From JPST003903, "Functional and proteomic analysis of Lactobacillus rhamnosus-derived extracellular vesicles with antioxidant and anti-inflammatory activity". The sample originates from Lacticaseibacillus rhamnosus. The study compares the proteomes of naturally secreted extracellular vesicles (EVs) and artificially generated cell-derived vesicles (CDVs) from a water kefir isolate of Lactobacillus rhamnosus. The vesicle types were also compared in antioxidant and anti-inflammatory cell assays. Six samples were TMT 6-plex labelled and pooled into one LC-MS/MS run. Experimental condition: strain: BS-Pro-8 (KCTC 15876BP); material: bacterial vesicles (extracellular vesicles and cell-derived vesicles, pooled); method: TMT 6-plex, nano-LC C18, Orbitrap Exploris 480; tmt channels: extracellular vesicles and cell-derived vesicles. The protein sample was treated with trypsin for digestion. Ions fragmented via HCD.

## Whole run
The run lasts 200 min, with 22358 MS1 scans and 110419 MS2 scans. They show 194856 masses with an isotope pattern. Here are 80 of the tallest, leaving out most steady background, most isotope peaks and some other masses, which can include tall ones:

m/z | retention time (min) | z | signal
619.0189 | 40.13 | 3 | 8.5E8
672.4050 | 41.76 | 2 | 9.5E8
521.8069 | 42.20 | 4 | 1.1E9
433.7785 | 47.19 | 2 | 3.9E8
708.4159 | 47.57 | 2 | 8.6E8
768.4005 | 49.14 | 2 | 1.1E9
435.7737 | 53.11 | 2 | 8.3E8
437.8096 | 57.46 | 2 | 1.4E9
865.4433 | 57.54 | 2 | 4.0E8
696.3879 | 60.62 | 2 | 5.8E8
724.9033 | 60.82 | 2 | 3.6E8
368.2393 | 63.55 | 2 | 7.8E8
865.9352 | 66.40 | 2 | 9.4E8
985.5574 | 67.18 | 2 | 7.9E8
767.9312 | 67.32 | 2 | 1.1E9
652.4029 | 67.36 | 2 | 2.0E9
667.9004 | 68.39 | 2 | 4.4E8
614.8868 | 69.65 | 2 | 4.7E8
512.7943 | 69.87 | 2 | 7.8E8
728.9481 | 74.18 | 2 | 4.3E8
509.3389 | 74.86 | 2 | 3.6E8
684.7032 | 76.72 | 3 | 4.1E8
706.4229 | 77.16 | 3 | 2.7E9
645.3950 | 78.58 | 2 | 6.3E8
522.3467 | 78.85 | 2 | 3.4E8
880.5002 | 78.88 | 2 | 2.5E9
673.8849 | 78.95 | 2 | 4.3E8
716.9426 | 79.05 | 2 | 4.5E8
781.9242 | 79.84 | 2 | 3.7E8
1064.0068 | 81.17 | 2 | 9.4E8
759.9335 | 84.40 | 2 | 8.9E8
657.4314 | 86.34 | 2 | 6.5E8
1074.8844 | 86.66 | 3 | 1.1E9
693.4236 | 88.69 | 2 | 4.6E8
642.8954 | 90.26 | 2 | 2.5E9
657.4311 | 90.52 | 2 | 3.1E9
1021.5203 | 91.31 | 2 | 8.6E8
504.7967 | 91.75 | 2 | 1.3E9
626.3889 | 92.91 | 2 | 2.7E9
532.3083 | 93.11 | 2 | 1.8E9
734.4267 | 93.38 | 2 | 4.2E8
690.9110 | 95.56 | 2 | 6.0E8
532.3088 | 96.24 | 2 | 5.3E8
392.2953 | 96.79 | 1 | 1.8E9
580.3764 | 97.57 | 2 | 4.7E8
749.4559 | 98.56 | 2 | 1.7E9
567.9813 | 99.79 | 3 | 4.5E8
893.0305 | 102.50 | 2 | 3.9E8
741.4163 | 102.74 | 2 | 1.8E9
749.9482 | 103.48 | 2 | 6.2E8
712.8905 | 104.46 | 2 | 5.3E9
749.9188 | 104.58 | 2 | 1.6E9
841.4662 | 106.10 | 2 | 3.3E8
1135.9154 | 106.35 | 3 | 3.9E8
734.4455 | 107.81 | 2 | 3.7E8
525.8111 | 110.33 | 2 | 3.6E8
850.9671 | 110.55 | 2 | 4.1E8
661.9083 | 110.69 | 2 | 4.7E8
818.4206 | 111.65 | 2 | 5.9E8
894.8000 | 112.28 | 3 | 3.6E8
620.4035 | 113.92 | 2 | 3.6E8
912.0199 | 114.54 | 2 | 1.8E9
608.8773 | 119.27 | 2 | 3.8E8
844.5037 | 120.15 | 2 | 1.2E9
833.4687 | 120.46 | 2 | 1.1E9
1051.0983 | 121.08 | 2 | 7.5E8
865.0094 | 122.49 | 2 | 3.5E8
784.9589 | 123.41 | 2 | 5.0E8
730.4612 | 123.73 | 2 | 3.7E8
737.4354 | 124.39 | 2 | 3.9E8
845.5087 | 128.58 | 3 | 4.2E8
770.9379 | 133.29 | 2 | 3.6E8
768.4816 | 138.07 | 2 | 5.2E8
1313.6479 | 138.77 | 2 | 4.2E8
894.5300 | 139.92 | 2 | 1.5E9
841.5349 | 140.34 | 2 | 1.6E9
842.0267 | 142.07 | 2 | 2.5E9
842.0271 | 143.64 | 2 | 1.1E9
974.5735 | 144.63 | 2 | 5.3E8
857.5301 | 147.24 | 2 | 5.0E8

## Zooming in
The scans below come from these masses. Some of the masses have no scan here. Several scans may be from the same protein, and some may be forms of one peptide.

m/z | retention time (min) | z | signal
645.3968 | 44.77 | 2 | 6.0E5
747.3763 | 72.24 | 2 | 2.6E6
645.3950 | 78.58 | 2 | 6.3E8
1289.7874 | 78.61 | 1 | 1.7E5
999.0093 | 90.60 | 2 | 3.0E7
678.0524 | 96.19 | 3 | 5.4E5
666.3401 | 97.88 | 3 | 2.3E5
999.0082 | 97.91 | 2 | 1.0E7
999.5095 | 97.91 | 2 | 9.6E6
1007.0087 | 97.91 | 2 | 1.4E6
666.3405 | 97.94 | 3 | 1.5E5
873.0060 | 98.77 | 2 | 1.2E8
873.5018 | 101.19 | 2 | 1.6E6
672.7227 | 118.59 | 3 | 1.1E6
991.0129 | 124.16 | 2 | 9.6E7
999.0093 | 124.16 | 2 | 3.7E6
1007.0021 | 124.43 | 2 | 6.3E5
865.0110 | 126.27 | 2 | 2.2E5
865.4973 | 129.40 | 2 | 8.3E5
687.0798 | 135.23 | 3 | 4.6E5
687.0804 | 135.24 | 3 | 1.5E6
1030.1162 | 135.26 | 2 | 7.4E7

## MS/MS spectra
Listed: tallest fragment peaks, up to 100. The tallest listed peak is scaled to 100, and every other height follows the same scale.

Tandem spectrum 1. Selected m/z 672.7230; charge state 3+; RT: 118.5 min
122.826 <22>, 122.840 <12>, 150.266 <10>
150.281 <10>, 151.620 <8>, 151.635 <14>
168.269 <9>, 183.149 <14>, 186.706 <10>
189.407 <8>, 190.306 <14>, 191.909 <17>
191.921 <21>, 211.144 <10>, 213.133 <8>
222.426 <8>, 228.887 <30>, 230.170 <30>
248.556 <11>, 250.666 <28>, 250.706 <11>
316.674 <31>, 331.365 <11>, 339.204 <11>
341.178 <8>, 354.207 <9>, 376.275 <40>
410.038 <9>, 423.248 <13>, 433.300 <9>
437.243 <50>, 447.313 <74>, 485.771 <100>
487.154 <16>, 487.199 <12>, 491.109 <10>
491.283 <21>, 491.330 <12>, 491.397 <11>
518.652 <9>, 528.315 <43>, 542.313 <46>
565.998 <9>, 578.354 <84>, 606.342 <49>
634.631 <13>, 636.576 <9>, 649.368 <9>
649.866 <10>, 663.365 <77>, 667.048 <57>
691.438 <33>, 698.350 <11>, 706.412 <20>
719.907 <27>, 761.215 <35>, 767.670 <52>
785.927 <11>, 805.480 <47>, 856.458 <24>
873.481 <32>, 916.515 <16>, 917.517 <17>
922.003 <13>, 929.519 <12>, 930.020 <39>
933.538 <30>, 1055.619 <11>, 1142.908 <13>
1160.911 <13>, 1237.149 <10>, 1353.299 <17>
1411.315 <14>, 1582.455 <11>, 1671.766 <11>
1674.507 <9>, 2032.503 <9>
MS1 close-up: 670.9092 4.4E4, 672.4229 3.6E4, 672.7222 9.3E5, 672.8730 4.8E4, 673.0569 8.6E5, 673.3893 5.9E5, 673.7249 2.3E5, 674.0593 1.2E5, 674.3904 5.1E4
Suggested sequence: (tmt)-MRDIQPIQNLMAK(tmt) (very strong, 99%)
From: UPF0342 protein BWR10_08440 (BWR10_08440, A0A0D6UEF9)
Assignments:
376.28,y1+ +K(tmt)
447.31,y2+ +A
578.35,y3+ +M
691.44,y4+ +L
805.48,y5+ +N
933.54,y6+ +Q
316.67,b3++ +(tmt)-MRD
873.48,b5+ +IQ
437.24,b5++
485.77,b6++ +P
542.31,b7++ +I
606.34,b8++ +Q
663.37,b9++ +N
719.91,b10++ +L
916.52,y6-NH3+
856.46,b5-NH3+
667.05,p-NH3+++
183.15,int(PI-CO)
211.14,int(PI)
339.20,int(IQP)
230.17,intact tag
917.52,y6-NH3+ 13C

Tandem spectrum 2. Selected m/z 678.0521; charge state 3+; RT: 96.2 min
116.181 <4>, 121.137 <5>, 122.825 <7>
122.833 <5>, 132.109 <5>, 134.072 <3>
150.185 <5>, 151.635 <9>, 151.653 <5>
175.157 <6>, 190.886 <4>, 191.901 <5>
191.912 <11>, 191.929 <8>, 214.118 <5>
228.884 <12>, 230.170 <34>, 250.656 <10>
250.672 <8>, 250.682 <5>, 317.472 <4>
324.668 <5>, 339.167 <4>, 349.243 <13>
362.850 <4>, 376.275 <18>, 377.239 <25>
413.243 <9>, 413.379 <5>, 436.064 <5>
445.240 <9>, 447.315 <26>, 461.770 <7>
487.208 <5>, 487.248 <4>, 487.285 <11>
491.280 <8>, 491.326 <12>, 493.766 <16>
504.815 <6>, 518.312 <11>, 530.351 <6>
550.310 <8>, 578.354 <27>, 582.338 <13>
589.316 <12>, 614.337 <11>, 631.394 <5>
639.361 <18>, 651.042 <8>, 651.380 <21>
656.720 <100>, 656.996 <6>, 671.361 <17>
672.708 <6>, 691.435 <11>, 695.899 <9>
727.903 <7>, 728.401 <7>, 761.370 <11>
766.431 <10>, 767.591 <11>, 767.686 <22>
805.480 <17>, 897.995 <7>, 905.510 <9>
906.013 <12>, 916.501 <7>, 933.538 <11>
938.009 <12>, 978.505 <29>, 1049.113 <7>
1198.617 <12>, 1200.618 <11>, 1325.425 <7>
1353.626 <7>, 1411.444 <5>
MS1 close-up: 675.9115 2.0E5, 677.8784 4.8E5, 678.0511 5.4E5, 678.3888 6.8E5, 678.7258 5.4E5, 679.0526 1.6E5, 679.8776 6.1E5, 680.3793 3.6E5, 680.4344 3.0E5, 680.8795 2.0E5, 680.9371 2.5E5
Against scan 1, the neutral mass is about 15.99 Da heavier. Shared peaks include that scan's y1+, y2+, y3+, y4+, y5+ and y6+. Moved by the same mass, divided by the ion's charge: that scan's b3++ to 324.67, b5++ to 445.24, b6++ to 493.77, b7++ to 550.31, b8++ to 614.34.
Suggested sequence: (tmt)-M(ox)RDIQPIQNLMAK(tmt) (very strong, 99%)
From: UPF0342 protein BWR10_08440 (BWR10_08440, A0A0D6UEF9)
Assignments:
376.28,y1+ +K(tmt)
447.32,y2+ +A
578.35,y3+ +M
691.44,y4+ +L
805.48,y5+ +N
933.54,y6+ +Q
324.67,b3++ +(tmt)-M(ox)RD
445.24,b5++ +IQ
493.77,b6++ +P
550.31,b7++ +I
614.34,b8++ +Q
671.36,b9++ +N
727.90,b10++ +L
916.50,y6-NH3+
656.72,p-CH4SO+++
230.17,intact tag
728.40,b10++ 13C

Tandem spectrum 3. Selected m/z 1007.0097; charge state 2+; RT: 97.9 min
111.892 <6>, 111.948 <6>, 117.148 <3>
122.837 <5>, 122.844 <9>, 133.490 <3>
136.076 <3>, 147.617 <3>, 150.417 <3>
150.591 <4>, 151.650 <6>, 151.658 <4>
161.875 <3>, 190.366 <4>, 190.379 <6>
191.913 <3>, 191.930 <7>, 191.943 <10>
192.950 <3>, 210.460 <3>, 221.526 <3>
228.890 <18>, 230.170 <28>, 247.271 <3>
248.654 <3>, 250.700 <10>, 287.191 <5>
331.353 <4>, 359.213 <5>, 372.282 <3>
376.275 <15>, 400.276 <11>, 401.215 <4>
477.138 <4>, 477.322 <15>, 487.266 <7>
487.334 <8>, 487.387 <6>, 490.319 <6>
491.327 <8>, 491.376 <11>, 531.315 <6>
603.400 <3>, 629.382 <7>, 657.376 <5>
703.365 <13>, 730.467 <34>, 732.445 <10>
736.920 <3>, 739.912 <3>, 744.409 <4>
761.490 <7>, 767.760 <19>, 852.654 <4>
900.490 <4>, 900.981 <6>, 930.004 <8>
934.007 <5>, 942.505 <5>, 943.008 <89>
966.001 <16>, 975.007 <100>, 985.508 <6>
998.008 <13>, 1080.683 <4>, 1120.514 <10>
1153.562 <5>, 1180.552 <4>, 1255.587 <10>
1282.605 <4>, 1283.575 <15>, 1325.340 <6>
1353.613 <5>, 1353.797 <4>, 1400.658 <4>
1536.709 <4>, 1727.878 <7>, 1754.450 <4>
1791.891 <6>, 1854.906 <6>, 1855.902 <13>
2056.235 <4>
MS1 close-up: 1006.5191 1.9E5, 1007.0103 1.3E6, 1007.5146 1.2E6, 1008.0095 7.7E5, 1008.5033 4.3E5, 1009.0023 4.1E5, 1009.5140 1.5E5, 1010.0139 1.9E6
Suggested sequence: (tmt)-EQGLSQM(ox)M(ox)DELNK(tmt) (strong, 90%)
From: UPF0342 protein BWR10_08440 (BWR10_08440, A0A0D6UEF9)
Assignments:
376.28,y1+ +K(tmt)
490.32,y2+ +N
603.40,y3+ +L
732.45,y4+ +E
359.21,b1+ +(tmt)-E
487.27,b2+ +Q
657.38,b4+ +GL
744.41,b5+ +S
629.38,a4+
975.01,p-CH4SO++
998.01,p-H2O++
230.17,intact tag

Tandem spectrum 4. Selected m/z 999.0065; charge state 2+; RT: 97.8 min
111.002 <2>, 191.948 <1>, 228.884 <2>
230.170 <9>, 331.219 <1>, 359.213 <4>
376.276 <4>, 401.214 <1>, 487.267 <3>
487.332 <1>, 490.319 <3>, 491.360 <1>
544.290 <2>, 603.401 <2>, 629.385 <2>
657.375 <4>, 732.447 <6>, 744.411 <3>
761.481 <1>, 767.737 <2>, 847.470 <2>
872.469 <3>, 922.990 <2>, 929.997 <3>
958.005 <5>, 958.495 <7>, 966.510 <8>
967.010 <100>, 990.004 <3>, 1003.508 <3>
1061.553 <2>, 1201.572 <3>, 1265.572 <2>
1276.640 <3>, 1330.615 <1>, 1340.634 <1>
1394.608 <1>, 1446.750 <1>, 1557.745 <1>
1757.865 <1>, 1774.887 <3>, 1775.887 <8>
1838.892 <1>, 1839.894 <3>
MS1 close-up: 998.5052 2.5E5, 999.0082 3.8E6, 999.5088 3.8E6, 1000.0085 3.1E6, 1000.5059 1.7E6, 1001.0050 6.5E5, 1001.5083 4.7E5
Against scan 3, this peptide measures about 16.01 Da lighter. The peaks in common include scan 3's b1+, b2+, b4+, b5+, y1+, y2+, y3+ and y4+.
Suggested sequence: (tmt)-EQGLSQMM(ox)DELNK(tmt) (strong, 95%) / (tmt)-EQGLSQM(ox)MDELNK(tmt) (very weak, 5%)
Same sequence; the site is what is uncertain.
From: UPF0342 protein BWR10_08440 (BWR10_08440, A0A0D6UEF9)
Assignments for the first candidate:
376.28,y1+ +K(tmt)
490.32,y2+ +N
603.40,y3+ +L
732.45,y4+ +E
847.47,y5+ +D
1340.63,y9+
359.21,b1+ +(tmt)-E
487.27,b2+ +Q
544.29,b3+ +G
657.38,b4+ +L
744.41,b5+ +S
872.47,b6+ +Q
1003.51,b7+ +M
1265.57,b9+ +M(ox)D
1394.61,b10+ +E
1061.55,y7-CH4SO+
1276.64,y9-CH4SO+
1446.75,y11-CH4SO+
1201.57,b9-CH4SO+
1330.62,b10-CH4SO+
1557.75,b12-CH4SO+
331.22,a1+
629.39,a4+
967.01,p-CH4SO++
990.00,p-H2O++
230.17,intact tag

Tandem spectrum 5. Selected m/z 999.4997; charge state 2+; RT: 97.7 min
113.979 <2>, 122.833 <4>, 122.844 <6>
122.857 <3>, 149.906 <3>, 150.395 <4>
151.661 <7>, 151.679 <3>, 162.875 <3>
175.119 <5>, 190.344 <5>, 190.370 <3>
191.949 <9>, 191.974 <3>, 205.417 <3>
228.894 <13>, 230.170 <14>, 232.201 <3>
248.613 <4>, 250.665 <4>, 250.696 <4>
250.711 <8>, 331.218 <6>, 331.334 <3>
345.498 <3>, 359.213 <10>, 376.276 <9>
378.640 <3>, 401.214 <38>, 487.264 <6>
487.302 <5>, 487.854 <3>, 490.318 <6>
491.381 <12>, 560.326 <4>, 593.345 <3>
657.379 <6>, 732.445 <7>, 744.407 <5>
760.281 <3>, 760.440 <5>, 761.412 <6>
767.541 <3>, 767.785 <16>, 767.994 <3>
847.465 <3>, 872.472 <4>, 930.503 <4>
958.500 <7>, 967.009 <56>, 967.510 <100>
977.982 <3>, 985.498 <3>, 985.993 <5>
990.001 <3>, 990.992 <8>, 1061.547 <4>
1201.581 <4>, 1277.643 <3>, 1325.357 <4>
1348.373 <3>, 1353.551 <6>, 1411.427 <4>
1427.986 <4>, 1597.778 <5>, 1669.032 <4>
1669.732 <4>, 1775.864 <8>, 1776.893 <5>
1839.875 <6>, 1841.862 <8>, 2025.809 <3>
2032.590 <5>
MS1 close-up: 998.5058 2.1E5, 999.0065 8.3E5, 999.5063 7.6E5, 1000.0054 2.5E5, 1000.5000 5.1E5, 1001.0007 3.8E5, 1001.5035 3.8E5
Suggested sequence: (tmt)-EQGLSQMM(ox)DELNK(tmt) at M+1 (weak, 60%) / (tmt)-EQGLSQM(ox)MDELNK(tmt) at M+1 (very weak, 10%)
Same sequence; the site is what is uncertain.
From: UPF0342 protein BWR10_08440 (BWR10_08440, A0A0D6UEF9), if the peptide is right
Assignments for the first candidate:
376.28,y1+ +K(tmt)
490.32,y2+ +N
732.45,y4+ +EL
847.47,y5+ +D
359.21,b1+ +(tmt)-E
487.26,b2+ +Q
657.38,b4+ +GL
744.41,b5+ +S
872.47,b6+ +Q
930.50,y6-CH4SO+
1061.55,y7-CH4SO+
985.50,b7-H2O+
331.22,a1+
967.01,p-CH4SO++
990.00,p-H2O++
230.17,intact tag
967.51,p-CH4SO++ 13C

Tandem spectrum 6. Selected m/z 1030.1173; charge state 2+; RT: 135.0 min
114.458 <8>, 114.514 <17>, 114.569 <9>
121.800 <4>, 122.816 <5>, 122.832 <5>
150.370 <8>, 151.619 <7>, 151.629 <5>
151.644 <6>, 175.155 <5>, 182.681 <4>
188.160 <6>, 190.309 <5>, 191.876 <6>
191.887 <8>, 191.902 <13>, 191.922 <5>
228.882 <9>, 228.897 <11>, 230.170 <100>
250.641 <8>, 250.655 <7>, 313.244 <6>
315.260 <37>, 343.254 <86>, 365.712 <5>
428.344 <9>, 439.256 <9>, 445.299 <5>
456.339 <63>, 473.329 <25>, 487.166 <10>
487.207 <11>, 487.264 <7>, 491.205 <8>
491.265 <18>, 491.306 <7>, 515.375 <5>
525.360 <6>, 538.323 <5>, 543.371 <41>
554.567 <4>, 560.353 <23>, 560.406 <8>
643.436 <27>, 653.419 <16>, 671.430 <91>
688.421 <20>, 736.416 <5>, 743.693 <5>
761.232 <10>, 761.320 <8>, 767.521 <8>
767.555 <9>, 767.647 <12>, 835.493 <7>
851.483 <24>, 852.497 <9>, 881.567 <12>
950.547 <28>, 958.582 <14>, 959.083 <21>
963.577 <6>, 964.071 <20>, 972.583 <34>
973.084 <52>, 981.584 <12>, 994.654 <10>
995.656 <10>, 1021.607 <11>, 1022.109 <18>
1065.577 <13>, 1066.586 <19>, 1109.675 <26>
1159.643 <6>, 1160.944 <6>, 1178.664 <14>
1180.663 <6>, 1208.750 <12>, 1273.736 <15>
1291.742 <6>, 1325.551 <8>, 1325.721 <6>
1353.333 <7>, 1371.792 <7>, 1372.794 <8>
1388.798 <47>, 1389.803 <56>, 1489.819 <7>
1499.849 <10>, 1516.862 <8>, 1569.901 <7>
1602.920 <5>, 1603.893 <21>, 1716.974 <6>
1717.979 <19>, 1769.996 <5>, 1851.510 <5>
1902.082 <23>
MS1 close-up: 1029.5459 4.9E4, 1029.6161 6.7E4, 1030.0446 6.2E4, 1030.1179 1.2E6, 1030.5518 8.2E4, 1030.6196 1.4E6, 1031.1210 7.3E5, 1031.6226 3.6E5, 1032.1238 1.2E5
Suggested sequence: (tmt)-IISQPIIDVYQSK(tmt)P (very strong, 99%)
From: UPF0342 protein BWR10_08440 (BWR10_08440, A0A0D6UEF9)
Assignments:
473.33,y2+ +K(tmt)P
688.42,y4+ +QS
851.48,y5+ +Y
950.55,y6+ +V
1065.58,y7+ +D
1178.66,y8+ +I
1291.74,y9+ +I
1388.80,y10+ +P
1516.86,y11+ +Q
1603.89,y12+ +S
1716.97,y13+ +I
343.25,b1+ +(tmt)-I
456.34,b2+ +I
543.37,b3+ +S
671.43,b4+ +Q
881.57,b6+ +PI
994.65,b7+ +I
1109.68,b8+ +D
1208.75,b9+ +V
972.58,b13++
1273.74,y9-H2O+
525.36,b3-H2O+
653.42,b4-H2O+
963.58,b13-H2O++
964.07,b13-NH3++
315.26,a1+
428.34,a2+
515.38,a3+
643.44,a4+
1021.61,p-NH3++
439.26,int(PIID)
445.30,int(SK(tmt))
538.32,int(PIIDV)
736.42,int(YQSK(tmt))
230.17,intact tag
973.08,b13++ 13C
995.66,b7+ 13C
1022.11,p-NH3++ 13C
1389.80,y10+ 13C

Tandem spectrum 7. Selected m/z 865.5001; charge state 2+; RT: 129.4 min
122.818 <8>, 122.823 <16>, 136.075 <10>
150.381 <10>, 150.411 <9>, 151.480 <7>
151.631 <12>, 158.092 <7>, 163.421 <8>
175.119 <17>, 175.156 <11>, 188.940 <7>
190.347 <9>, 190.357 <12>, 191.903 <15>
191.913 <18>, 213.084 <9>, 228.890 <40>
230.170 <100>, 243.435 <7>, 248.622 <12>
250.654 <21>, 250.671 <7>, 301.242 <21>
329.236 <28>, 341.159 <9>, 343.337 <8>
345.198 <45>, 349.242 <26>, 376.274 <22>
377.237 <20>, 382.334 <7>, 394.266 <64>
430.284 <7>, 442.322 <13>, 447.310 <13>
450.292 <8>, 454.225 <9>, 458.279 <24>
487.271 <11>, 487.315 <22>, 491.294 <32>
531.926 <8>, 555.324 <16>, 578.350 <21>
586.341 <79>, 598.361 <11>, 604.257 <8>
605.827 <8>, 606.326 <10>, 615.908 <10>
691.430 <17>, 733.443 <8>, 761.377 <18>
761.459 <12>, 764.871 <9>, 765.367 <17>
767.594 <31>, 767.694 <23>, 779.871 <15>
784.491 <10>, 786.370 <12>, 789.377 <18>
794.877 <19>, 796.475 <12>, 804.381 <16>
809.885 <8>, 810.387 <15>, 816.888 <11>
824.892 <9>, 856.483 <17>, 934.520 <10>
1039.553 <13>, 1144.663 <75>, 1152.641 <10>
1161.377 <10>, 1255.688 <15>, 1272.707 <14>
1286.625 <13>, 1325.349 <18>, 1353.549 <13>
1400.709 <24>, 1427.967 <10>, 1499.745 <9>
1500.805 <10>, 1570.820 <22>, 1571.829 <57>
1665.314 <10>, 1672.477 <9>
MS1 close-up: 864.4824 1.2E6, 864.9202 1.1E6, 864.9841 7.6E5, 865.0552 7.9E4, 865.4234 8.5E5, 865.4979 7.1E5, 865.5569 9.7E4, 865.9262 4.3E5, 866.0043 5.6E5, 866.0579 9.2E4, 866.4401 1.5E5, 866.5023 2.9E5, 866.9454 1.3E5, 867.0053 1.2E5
Relative to scan 1, the neutral mass is about 286.16 Da lighter. The peaks in common include that scan's y1+, y2+, y3+ and y4+.
Suggested sequence: (tmt)-DIQPIQN(deam)LMAK(tmt) (strong, 85%) / (tmt)-DIQPIQ(deam)NLMAK(tmt) (very weak, 15%)
Same sequence; the site is what is uncertain.
From: UPF0342 protein BWR10_08440 (BWR10_08440, A0A0D6UEF9)
Assignments for the first candidate:
376.27,y1+ +K(tmt)
447.31,y2+ +A
578.35,y3+ +M
691.43,y4+ +L
934.52,y6+ +QN(deam)
1144.66,y8+ +PI
1272.71,y9+ +Q
345.20,b1+ +(tmt)-D
458.28,b2+ +I
586.34,b3+ +Q
796.48,b5+ +PI
1039.55,b7+ +QN(deam)
1152.64,b8+ +L
1255.69,y9-NH3+
430.28,a2+
856.48,p-H2O++
454.23,int(PIQN(deam))
230.17,intact tag

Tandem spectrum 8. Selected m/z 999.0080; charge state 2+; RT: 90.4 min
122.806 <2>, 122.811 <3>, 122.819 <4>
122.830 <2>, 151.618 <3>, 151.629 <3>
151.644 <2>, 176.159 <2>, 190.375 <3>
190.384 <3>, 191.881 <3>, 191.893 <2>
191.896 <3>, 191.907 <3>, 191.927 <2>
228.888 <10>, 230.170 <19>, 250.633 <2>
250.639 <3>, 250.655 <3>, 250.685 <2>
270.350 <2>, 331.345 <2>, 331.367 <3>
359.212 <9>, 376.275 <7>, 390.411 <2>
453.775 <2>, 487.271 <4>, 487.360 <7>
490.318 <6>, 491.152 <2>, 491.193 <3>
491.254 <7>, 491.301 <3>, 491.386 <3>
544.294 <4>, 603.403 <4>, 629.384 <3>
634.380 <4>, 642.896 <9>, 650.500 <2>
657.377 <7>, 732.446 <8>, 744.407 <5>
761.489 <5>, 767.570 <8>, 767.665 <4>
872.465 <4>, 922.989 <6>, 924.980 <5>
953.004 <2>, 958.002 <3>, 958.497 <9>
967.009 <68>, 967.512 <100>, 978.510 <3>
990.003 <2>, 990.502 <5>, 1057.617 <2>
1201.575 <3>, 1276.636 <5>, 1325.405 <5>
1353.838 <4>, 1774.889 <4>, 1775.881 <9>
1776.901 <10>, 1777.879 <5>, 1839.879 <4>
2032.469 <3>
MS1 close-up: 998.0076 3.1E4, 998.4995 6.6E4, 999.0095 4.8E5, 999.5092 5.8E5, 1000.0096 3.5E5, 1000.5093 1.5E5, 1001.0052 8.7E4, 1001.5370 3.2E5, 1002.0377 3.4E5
The same precursor as scan 4, but 7 min earlier. A modification may sit on another residue here, which would move the fragments between the two sites. The peaks in common include that scan's b3+, b4+, b5+, b6+, y1+, y2+, y3+ and y4+.
Suggested sequence: (tmt)-EQGLSQM(ox)MDELNK(tmt) (strong, 85%)
From: UPF0342 protein BWR10_08440 (BWR10_08440, A0A0D6UEF9)
Assignments:
376.28,y1+ +K(tmt)
490.32,y2+ +N
603.40,y3+ +L
732.45,y4+ +E
978.51,y6+ +MD
359.21,b1+ +(tmt)-E
487.27,b2+ +Q
544.29,b3+ +G
657.38,b4+ +L
744.41,b5+ +S
872.47,b6+ +Q
1276.64,y9-CH4SO+
1201.58,b9-CH4SO+
629.38,a4+
967.01,p-CH4SO++
990.00,p-H2O++
990.50,p-NH3++
230.17,intact tag
967.51,p-CH4SO++ 13C

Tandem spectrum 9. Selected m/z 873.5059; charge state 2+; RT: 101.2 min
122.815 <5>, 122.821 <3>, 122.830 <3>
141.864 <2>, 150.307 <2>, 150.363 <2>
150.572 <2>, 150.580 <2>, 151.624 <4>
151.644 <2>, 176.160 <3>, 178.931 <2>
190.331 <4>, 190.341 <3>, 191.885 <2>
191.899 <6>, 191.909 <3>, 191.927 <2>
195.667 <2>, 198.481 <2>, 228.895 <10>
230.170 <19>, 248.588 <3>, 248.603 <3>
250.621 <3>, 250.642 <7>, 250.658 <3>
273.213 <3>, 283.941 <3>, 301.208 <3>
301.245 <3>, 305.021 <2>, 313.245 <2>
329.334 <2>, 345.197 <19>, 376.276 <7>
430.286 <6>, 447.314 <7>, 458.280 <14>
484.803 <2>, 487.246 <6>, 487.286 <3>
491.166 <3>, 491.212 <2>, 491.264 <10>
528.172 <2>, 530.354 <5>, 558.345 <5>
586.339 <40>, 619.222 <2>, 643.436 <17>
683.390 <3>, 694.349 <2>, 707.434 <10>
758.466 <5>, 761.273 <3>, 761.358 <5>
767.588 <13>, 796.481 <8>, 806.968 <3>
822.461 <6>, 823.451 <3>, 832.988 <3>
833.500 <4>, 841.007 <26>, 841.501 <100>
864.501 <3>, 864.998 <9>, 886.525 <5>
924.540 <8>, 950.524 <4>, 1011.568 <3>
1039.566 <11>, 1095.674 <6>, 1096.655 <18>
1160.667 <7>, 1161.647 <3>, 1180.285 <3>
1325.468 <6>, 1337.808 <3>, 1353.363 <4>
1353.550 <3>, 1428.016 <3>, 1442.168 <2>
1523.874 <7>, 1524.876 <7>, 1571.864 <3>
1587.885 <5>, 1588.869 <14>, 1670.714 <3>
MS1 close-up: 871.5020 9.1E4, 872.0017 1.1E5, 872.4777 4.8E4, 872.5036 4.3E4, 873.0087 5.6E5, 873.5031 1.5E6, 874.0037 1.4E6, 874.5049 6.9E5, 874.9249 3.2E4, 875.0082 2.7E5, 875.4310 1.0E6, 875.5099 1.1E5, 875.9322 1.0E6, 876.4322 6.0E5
Compared with scan 7, this peptide measures about 16.01 Da heavier. The peaks in common include scan 7's b1+, b2+, b3+, b5+, b7+, y1+ and y2+. Moved by the same mass: scan 7's y4+ to 707.43, y6+ to 950.52, y8+ to 1160.67.
Suggested sequence: (tmt)-DIQPIQN(deam)LM(ox)AK(tmt) (strong, 90%)
From: UPF0342 protein BWR10_08440 (BWR10_08440, A0A0D6UEF9)
Assignments:
376.28,y1+ +K(tmt)
447.31,y2+ +A
707.43,y4+ +LM(ox)
822.46,y5+ +N(deam)
950.52,y6+ +Q
1160.67,y8+ +PI
345.20,b1+ +(tmt)-D
458.28,b2+ +I
586.34,b3+ +Q
683.39,b4+ +P
796.48,b5+ +I
924.54,b6+ +Q
1039.57,b7+ +N(deam)
530.35,y3-CH4SO+
643.44,y4-CH4SO+
758.47,y5-CH4SO+
886.53,y6-CH4SO+
1096.66,y8-CH4SO+
1337.81,y10-CH4SO+
430.29,a2+
558.35,a3+
1011.57,a7+
841.50,p-CH4SO++
864.50,p-H2O++
865.00,p-NH3++
230.17,intact tag

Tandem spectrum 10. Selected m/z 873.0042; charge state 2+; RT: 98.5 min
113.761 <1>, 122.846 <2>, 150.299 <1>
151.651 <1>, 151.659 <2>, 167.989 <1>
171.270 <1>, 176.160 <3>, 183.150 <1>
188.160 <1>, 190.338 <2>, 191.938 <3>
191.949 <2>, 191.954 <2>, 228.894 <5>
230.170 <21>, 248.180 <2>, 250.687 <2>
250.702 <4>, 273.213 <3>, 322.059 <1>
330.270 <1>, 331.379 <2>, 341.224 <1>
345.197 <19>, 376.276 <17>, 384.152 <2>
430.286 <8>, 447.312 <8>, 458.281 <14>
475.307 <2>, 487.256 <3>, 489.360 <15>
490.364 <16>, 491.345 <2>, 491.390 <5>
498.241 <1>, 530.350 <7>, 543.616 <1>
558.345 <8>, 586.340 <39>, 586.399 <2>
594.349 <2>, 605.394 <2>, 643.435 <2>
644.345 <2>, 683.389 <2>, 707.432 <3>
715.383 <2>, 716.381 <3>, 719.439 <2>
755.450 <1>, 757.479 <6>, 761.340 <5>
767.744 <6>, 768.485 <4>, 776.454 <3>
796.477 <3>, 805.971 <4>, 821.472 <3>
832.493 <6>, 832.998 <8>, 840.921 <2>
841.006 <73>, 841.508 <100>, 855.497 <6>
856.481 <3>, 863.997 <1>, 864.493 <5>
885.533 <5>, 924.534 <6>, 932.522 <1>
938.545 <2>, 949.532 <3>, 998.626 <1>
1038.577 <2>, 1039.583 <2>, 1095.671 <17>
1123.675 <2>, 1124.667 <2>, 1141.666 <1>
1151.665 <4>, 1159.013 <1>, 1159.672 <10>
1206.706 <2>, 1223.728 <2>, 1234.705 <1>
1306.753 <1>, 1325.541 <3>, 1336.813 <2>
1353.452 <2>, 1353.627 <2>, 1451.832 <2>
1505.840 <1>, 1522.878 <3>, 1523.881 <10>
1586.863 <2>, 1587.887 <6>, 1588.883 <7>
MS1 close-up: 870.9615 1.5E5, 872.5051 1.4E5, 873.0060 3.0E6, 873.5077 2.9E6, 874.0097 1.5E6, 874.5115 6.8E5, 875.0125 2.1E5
Relative to scan 9, this peptide measures about 1.00 Da lighter. The peaks in common include that scan's b2+, b3+, b4+, b5+, b6+, y1+, y2+ and y4+. Shifted by that mass: scan 9's b7+ to 1038.58, y5+ to 821.47, y6+ to 949.53, y8+ to 1159.67.
Suggested sequence: (tmt)-DIQPIQNLM(ox)AK(tmt) (very strong, 99%)
From: UPF0342 protein BWR10_08440 (BWR10_08440, A0A0D6UEF9)
Assignments:
376.28,y1+ +K(tmt)
447.31,y2+ +A
594.35,y3+ +M(ox)
707.43,y4+ +L
821.47,y5+ +N
949.53,y6+ +Q
1159.67,y8+ +PI
345.20,b1+ +(tmt)-D
458.28,b2+ +I
586.34,b3+ +Q
683.39,b4+ +P
796.48,b5+ +I
924.53,b6+ +Q
1038.58,b7+ +N
1151.67,b8+ +L
530.35,y3-CH4SO+
643.44,y4-CH4SO+
757.48,y5-CH4SO+
885.53,y6-CH4SO+
998.63,y7-CH4SO+
1095.67,y8-CH4SO+
1223.73,y9-CH4SO+
1336.81,y10-CH4SO+
1234.71,b9-CH4SO+
430.29,a2+
558.35,a3+
768.49,a5+
841.01,p-CH4SO++
864.00,p-H2O++
864.49,p-NH3++
230.17,intact tag
841.51,p-CH4SO++ 13C
1039.58,b7+ 13C

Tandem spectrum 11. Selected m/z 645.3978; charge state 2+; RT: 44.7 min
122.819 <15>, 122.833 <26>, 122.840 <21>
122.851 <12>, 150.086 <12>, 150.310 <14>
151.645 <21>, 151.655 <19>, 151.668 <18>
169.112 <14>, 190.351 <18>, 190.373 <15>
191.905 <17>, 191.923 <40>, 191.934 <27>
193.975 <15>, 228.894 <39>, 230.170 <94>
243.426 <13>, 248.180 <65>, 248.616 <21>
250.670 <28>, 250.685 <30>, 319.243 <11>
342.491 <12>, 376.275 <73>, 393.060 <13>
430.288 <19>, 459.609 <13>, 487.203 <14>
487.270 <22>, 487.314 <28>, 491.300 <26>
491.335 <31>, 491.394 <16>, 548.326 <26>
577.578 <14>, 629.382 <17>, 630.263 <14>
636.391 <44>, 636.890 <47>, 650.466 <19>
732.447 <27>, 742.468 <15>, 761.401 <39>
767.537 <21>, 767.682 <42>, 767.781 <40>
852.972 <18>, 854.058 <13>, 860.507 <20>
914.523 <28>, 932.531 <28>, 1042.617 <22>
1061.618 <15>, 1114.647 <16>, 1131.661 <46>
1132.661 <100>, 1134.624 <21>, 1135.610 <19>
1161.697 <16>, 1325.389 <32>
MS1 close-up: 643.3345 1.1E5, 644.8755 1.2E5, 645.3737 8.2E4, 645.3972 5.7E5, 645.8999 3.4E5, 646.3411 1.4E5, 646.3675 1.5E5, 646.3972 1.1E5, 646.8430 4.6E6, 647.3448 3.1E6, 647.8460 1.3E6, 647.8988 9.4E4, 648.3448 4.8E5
Suggested sequence: (tmt)-SLQALGDK(tmt) (very strong, 99%)
From: UPF0342 protein BWR10_08440 (BWR10_08440, A0A0D6UEF9)
Assignments:
376.28,y1+ +K(tmt)
491.30,y2+ +D
548.33,y3+ +G
732.45,y5+ +AL
860.51,y6+ +Q
430.29,b2+ +(tmt)-SL
629.38,b4+ +QA
742.47,b5+ +L
914.52,b7+ +GD
636.39,p-H2O++
636.89,p-NH3++
230.17,intact tag

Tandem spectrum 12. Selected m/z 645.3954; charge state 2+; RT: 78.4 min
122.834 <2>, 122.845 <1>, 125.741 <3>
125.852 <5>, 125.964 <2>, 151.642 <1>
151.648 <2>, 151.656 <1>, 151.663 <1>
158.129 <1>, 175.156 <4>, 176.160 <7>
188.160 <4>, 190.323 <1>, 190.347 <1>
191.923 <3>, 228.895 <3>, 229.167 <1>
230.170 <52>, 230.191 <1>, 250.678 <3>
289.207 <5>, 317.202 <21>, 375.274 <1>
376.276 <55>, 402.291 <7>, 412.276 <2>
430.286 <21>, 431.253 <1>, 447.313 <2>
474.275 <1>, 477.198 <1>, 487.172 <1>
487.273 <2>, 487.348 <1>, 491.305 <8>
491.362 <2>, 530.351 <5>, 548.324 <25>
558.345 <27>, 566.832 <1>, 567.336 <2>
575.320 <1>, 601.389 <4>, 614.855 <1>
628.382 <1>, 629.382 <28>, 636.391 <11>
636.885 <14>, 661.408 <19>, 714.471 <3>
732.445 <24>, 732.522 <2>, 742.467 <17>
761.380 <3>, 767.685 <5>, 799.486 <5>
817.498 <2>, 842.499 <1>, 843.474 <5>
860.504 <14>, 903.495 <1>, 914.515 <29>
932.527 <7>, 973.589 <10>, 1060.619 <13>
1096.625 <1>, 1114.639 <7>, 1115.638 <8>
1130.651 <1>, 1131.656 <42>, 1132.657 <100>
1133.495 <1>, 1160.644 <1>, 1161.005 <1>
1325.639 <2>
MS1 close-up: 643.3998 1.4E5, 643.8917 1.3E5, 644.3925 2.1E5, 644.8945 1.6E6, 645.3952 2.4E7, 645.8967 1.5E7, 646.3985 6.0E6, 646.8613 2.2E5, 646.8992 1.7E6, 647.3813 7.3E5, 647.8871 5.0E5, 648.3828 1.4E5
Same precursor as scan 11, but 34 min later. Shared peaks include scan 11's b4+, b5+, b7+, y1+, y2+, y3+, y5+ and y6+.
Suggested sequence: (tmt)-SLQALGDK(tmt) (very strong, 99%)
From: UPF0342 protein BWR10_08440 (BWR10_08440, A0A0D6UEF9)
Assignments:
376.28,y1+ +K(tmt)
491.31,y2+ +D
548.32,y3+ +G
661.41,y4+ +L
732.45,y5+ +A
860.50,y6+ +Q
973.59,y7+ +L
317.20,b1+ +(tmt)-S
430.29,b2+ +L
558.35,b3+ +Q
629.38,b4+ +A
742.47,b5+ +L
799.49,b6+ +G
914.52,b7+ +D
474.28,y2-NH3+
842.50,y6-H2O+
843.47,y6-NH3+
412.28,b2-H2O+
289.21,a1+
402.29,a2+
530.35,a3+
601.39,a4+
714.47,a5+
636.39,p-H2O++
636.89,p-NH3++
230.17,intact tag

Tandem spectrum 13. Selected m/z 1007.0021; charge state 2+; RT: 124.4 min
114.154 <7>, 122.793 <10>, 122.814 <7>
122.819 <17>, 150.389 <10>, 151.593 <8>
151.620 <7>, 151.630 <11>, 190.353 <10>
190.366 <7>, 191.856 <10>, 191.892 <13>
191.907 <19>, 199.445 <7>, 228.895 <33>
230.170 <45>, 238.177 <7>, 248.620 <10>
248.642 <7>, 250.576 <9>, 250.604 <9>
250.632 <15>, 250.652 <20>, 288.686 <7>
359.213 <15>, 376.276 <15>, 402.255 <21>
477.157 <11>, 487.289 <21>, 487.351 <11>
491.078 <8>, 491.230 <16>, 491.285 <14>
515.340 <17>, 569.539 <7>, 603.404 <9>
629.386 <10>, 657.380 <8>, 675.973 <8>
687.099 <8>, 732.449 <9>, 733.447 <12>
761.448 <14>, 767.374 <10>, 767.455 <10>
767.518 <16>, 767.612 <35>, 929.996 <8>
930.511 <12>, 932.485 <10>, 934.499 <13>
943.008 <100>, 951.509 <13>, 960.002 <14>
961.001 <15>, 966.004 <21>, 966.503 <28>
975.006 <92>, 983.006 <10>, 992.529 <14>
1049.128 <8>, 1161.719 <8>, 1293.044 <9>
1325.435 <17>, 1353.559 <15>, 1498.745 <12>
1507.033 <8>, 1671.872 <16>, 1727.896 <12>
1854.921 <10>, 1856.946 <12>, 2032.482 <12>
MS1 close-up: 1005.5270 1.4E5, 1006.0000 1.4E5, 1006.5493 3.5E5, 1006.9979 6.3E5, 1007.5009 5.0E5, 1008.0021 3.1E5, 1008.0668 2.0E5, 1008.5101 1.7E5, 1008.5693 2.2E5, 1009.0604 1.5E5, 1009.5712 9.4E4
The same precursor as scan 3, but 27 min later. Recurring here: that scan's b1+, b4+, y1+, y3+ and y4+.
Suggested sequence: (tmt)-EQGLSQM(ox)M(ox)DELNK(tmt) (strong, 90%)
From: UPF0342 protein BWR10_08440 (BWR10_08440, A0A0D6UEF9)
Assignments:
376.28,y1+ +K(tmt)
603.40,y3+ +LN
732.45,y4+ +E
359.21,b1+ +(tmt)-E
657.38,b4+ +QGL
930.51,y6-CH4SO+
629.39,a4+
975.01,p-CH4SO++
230.17,intact tag

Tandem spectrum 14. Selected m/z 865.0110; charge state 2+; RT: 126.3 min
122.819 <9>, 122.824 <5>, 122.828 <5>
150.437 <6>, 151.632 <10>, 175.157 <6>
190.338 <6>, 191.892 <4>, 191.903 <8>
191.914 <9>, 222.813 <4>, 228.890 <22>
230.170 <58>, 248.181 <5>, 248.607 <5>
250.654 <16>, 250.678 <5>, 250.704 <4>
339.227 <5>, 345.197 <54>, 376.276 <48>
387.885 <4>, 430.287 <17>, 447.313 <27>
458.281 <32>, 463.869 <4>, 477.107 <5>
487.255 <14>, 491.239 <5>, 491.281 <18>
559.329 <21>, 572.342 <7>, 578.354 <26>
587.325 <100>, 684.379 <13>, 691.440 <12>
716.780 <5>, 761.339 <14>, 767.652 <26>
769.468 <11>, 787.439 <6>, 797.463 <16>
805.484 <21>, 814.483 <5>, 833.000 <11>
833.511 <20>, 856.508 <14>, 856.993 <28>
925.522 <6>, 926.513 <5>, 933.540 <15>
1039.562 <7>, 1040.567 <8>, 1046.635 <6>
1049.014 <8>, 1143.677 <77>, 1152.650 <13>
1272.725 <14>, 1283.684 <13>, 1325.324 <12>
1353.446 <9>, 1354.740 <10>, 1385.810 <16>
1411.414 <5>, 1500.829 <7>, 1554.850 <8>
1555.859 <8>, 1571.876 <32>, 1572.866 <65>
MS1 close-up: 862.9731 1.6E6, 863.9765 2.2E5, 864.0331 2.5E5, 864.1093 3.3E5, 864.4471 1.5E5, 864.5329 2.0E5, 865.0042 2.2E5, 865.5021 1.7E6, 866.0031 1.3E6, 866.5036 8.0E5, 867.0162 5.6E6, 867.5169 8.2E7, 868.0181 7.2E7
Compared with scan 7, the neutral mass is about 0.98 Da lighter. Shared peaks include scan 7's b1+, b2+, y1+, y2+, y3+ and y4+. Shifted by that mass: that scan's y6+ to 933.54, y8+ to 1143.68.
Suggested sequence: (tmt)-DIQPIQNLMAK(tmt) (very strong, 99%)
From: UPF0342 protein BWR10_08440 (BWR10_08440, A0A0D6UEF9)
Assignments:
376.28,y1+ +K(tmt)
447.31,y2+ +A
578.35,y3+ +M
691.44,y4+ +L
805.48,y5+ +N
933.54,y6+ +Q
1143.68,y8+ +PI
572.34,y8++
345.20,b1+ +(tmt)-D
458.28,b2+ +I
430.29,a2+
230.17,intact tag

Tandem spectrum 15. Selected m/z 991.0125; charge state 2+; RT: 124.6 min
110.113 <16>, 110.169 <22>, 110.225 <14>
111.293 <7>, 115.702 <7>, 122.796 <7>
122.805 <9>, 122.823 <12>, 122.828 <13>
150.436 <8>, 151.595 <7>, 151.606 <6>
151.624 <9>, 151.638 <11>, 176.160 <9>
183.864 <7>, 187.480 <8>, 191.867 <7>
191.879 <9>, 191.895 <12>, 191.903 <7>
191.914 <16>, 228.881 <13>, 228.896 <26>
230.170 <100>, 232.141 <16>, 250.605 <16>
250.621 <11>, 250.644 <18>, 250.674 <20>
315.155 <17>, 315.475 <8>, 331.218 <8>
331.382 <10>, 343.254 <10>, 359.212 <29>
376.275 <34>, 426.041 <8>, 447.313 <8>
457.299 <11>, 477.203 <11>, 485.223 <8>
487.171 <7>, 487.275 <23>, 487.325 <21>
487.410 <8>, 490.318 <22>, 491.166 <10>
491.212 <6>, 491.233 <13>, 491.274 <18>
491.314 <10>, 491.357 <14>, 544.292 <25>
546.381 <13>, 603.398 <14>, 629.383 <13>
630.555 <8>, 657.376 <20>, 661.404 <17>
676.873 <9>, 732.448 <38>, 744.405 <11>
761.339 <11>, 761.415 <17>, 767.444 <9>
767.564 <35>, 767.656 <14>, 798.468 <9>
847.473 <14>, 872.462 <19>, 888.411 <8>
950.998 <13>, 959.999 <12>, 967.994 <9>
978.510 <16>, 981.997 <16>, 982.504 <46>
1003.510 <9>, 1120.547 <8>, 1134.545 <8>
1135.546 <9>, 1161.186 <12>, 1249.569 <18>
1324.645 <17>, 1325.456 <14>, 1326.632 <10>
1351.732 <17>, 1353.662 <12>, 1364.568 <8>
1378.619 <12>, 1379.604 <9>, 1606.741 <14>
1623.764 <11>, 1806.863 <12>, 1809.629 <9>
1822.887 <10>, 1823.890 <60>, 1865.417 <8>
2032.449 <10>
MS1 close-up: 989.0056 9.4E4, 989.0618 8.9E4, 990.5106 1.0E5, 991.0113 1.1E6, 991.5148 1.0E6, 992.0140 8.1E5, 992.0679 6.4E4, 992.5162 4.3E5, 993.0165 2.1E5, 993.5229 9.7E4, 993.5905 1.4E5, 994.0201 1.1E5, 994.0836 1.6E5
Compared with scan 4, this peptide measures about 15.99 Da lighter. Recurring here: that scan's b5+, b6+, b7+, y1+, y2+, y3+, y4+ and y5+. Shifted by that mass: scan 4's b9+ to 1249.57, b10+ to 1378.62, y9+ to 1324.65.
Suggested sequence: (tmt)-EQGLSQMMDELNK(tmt) (very strong, 99%)
From: UPF0342 protein BWR10_08440 (BWR10_08440, A0A0D6UEF9)
Assignments:
376.28,y1+ +K(tmt)
490.32,y2+ +N
603.40,y3+ +L
732.45,y4+ +E
847.47,y5+ +D
978.51,y6+ +M
1324.65,y9+ +SQM
359.21,b1+ +(tmt)-E
487.28,b2+ +Q
544.29,b3+ +G
657.38,b4+ +L
744.41,b5+ +S
872.46,b6+ +Q
1003.51,b7+ +M
1134.55,b8+ +M
1249.57,b9+ +D
1378.62,b10+ +E
331.22,a1+
629.38,a4+
982.00,p-H2O++
982.50,p-NH3++
230.17,intact tag
1135.55,b8+ 13C

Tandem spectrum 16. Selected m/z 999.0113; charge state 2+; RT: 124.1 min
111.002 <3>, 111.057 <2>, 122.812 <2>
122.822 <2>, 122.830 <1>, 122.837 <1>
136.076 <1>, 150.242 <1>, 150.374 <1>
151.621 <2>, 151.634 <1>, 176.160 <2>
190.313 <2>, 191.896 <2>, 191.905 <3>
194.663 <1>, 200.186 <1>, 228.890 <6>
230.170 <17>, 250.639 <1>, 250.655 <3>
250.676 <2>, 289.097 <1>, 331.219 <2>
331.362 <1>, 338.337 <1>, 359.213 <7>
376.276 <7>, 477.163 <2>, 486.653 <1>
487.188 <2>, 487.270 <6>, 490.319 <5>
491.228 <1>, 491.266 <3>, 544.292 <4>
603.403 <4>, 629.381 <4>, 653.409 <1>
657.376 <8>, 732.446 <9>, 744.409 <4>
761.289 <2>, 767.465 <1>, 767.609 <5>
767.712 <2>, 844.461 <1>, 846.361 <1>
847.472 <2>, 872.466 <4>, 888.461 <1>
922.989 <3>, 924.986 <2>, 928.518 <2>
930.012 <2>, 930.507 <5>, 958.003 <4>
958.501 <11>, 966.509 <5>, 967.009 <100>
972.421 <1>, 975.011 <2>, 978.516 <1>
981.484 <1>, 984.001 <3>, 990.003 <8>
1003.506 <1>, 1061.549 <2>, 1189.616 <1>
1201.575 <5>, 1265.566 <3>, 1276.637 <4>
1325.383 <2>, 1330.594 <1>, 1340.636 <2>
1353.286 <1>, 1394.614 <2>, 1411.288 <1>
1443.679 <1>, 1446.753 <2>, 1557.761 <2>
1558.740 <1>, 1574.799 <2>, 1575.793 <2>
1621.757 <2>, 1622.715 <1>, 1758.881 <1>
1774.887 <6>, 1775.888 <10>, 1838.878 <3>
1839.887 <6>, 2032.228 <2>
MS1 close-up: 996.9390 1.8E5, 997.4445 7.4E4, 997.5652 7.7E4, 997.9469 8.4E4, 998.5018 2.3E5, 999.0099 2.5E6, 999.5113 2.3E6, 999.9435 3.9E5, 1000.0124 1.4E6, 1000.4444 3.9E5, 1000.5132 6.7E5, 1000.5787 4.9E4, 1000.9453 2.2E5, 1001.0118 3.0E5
Same precursor as scan 8, but 34 min later. Shared peaks include that scan's b4+, b5+, b6+, y1+, y2+, y3+, y4+ and y6+.
Suggested sequence: (tmt)-EQGLSQM(ox)MDELNK(tmt) (weak, 55%) / (tmt)-EQGLSQMM(ox)DELNK(tmt) (weak, 45%)
Same sequence; the site is what is uncertain.
From: UPF0342 protein BWR10_08440 (BWR10_08440, A0A0D6UEF9)
Assignments for the first candidate:
376.28,y1+ +K(tmt)
490.32,y2+ +N
603.40,y3+ +L
732.45,y4+ +E
847.47,y5+ +D
978.52,y6+ +M
1340.64,y9+ +SQM(ox)
359.21,b1+ +(tmt)-E
487.27,b2+ +Q
544.29,b3+ +G
657.38,b4+ +L
744.41,b5+ +S
872.47,b6+ +Q
1265.57,b9+ +M(ox)MD
1394.61,b10+ +E
1061.55,y7-CH4SO+
1189.62,y8-CH4SO+
1276.64,y9-CH4SO+
1446.75,y11-CH4SO+
1574.80,y12-CH4SO+
1201.58,b9-CH4SO+
331.22,a1+
629.38,a4+
967.01,p-CH4SO++
990.00,p-H2O++
230.17,intact tag
1575.79,y12-CH4SO+ 13C

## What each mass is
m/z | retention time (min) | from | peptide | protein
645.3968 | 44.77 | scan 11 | (tmt)-SLQALGDK(tmt) | UPF0342 protein BWR10_08440 (A0A0D6UEF9)
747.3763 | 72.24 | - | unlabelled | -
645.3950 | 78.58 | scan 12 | (tmt)-SLQALGDK(tmt) | UPF0342 protein BWR10_08440 (A0A0D6UEF9)
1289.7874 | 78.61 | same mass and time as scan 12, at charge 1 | (tmt)-SLQALGDK(tmt) | UPF0342 protein BWR10_08440 (A0A0D6UEF9)
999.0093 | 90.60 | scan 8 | (tmt)-EQGLSQM(ox)MDELNK(tmt) | UPF0342 protein BWR10_08440 (A0A0D6UEF9)
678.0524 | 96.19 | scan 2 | (tmt)-M(ox)RDIQPIQNLMAK(tmt) | UPF0342 protein BWR10_08440 (A0A0D6UEF9)
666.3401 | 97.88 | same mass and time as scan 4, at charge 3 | (tmt)-EQGLSQMM(ox)DELNK(tmt) (site uncertain) | UPF0342 protein BWR10_08440 (A0A0D6UEF9)
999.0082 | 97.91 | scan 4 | (tmt)-EQGLSQMM(ox)DELNK(tmt) (site uncertain) | UPF0342 protein BWR10_08440 (A0A0D6UEF9)
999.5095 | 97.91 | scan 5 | (tmt)-EQGLSQMM(ox)DELNK(tmt) at M+1 (uncertain) | UPF0342 protein BWR10_08440 (A0A0D6UEF9), if the peptide is right
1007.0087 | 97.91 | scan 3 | (tmt)-EQGLSQM(ox)M(ox)DELNK(tmt) | UPF0342 protein BWR10_08440 (A0A0D6UEF9)
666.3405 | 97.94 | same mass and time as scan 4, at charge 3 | (tmt)-EQGLSQMM(ox)DELNK(tmt) (site uncertain) | UPF0342 protein BWR10_08440 (A0A0D6UEF9)
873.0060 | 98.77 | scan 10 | (tmt)-DIQPIQNLM(ox)AK(tmt) | UPF0342 protein BWR10_08440 (A0A0D6UEF9)
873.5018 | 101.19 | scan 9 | (tmt)-DIQPIQN(deam)LM(ox)AK(tmt) | UPF0342 protein BWR10_08440 (A0A0D6UEF9)
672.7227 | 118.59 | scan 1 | (tmt)-MRDIQPIQNLMAK(tmt) | UPF0342 protein BWR10_08440 (A0A0D6UEF9)
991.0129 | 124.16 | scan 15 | (tmt)-EQGLSQMMDELNK(tmt) | UPF0342 protein BWR10_08440 (A0A0D6UEF9)
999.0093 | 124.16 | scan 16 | (tmt)-EQGLSQM(ox)MDELNK(tmt) (site uncertain) | UPF0342 protein BWR10_08440 (A0A0D6UEF9)
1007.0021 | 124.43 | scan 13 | (tmt)-EQGLSQM(ox)M(ox)DELNK(tmt) | UPF0342 protein BWR10_08440 (A0A0D6UEF9)
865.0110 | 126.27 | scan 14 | (tmt)-DIQPIQNLMAK(tmt) | UPF0342 protein BWR10_08440 (A0A0D6UEF9)
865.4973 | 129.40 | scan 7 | (tmt)-DIQPIQN(deam)LMAK(tmt) (site uncertain) | UPF0342 protein BWR10_08440 (A0A0D6UEF9)
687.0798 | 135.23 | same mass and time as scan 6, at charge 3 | (tmt)-IISQPIIDVYQSK(tmt)P | UPF0342 protein BWR10_08440 (A0A0D6UEF9)
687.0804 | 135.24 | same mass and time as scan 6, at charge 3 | (tmt)-IISQPIIDVYQSK(tmt)P | UPF0342 protein BWR10_08440 (A0A0D6UEF9)
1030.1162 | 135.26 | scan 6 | (tmt)-IISQPIIDVYQSK(tmt)P | UPF0342 protein BWR10_08440 (A0A0D6UEF9)

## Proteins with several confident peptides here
- Scans 1, 2, 3, 4, 6, 7, 8, 9, 10, 11, 12, 13, 14, 15 and 16: 5 peptides of UPF0342 protein BWR10_08440 (BWR10_08440, A0A0D6UEF9). These scans cover residues 68-115 of its 115 residues. Scan 5 may belong here too.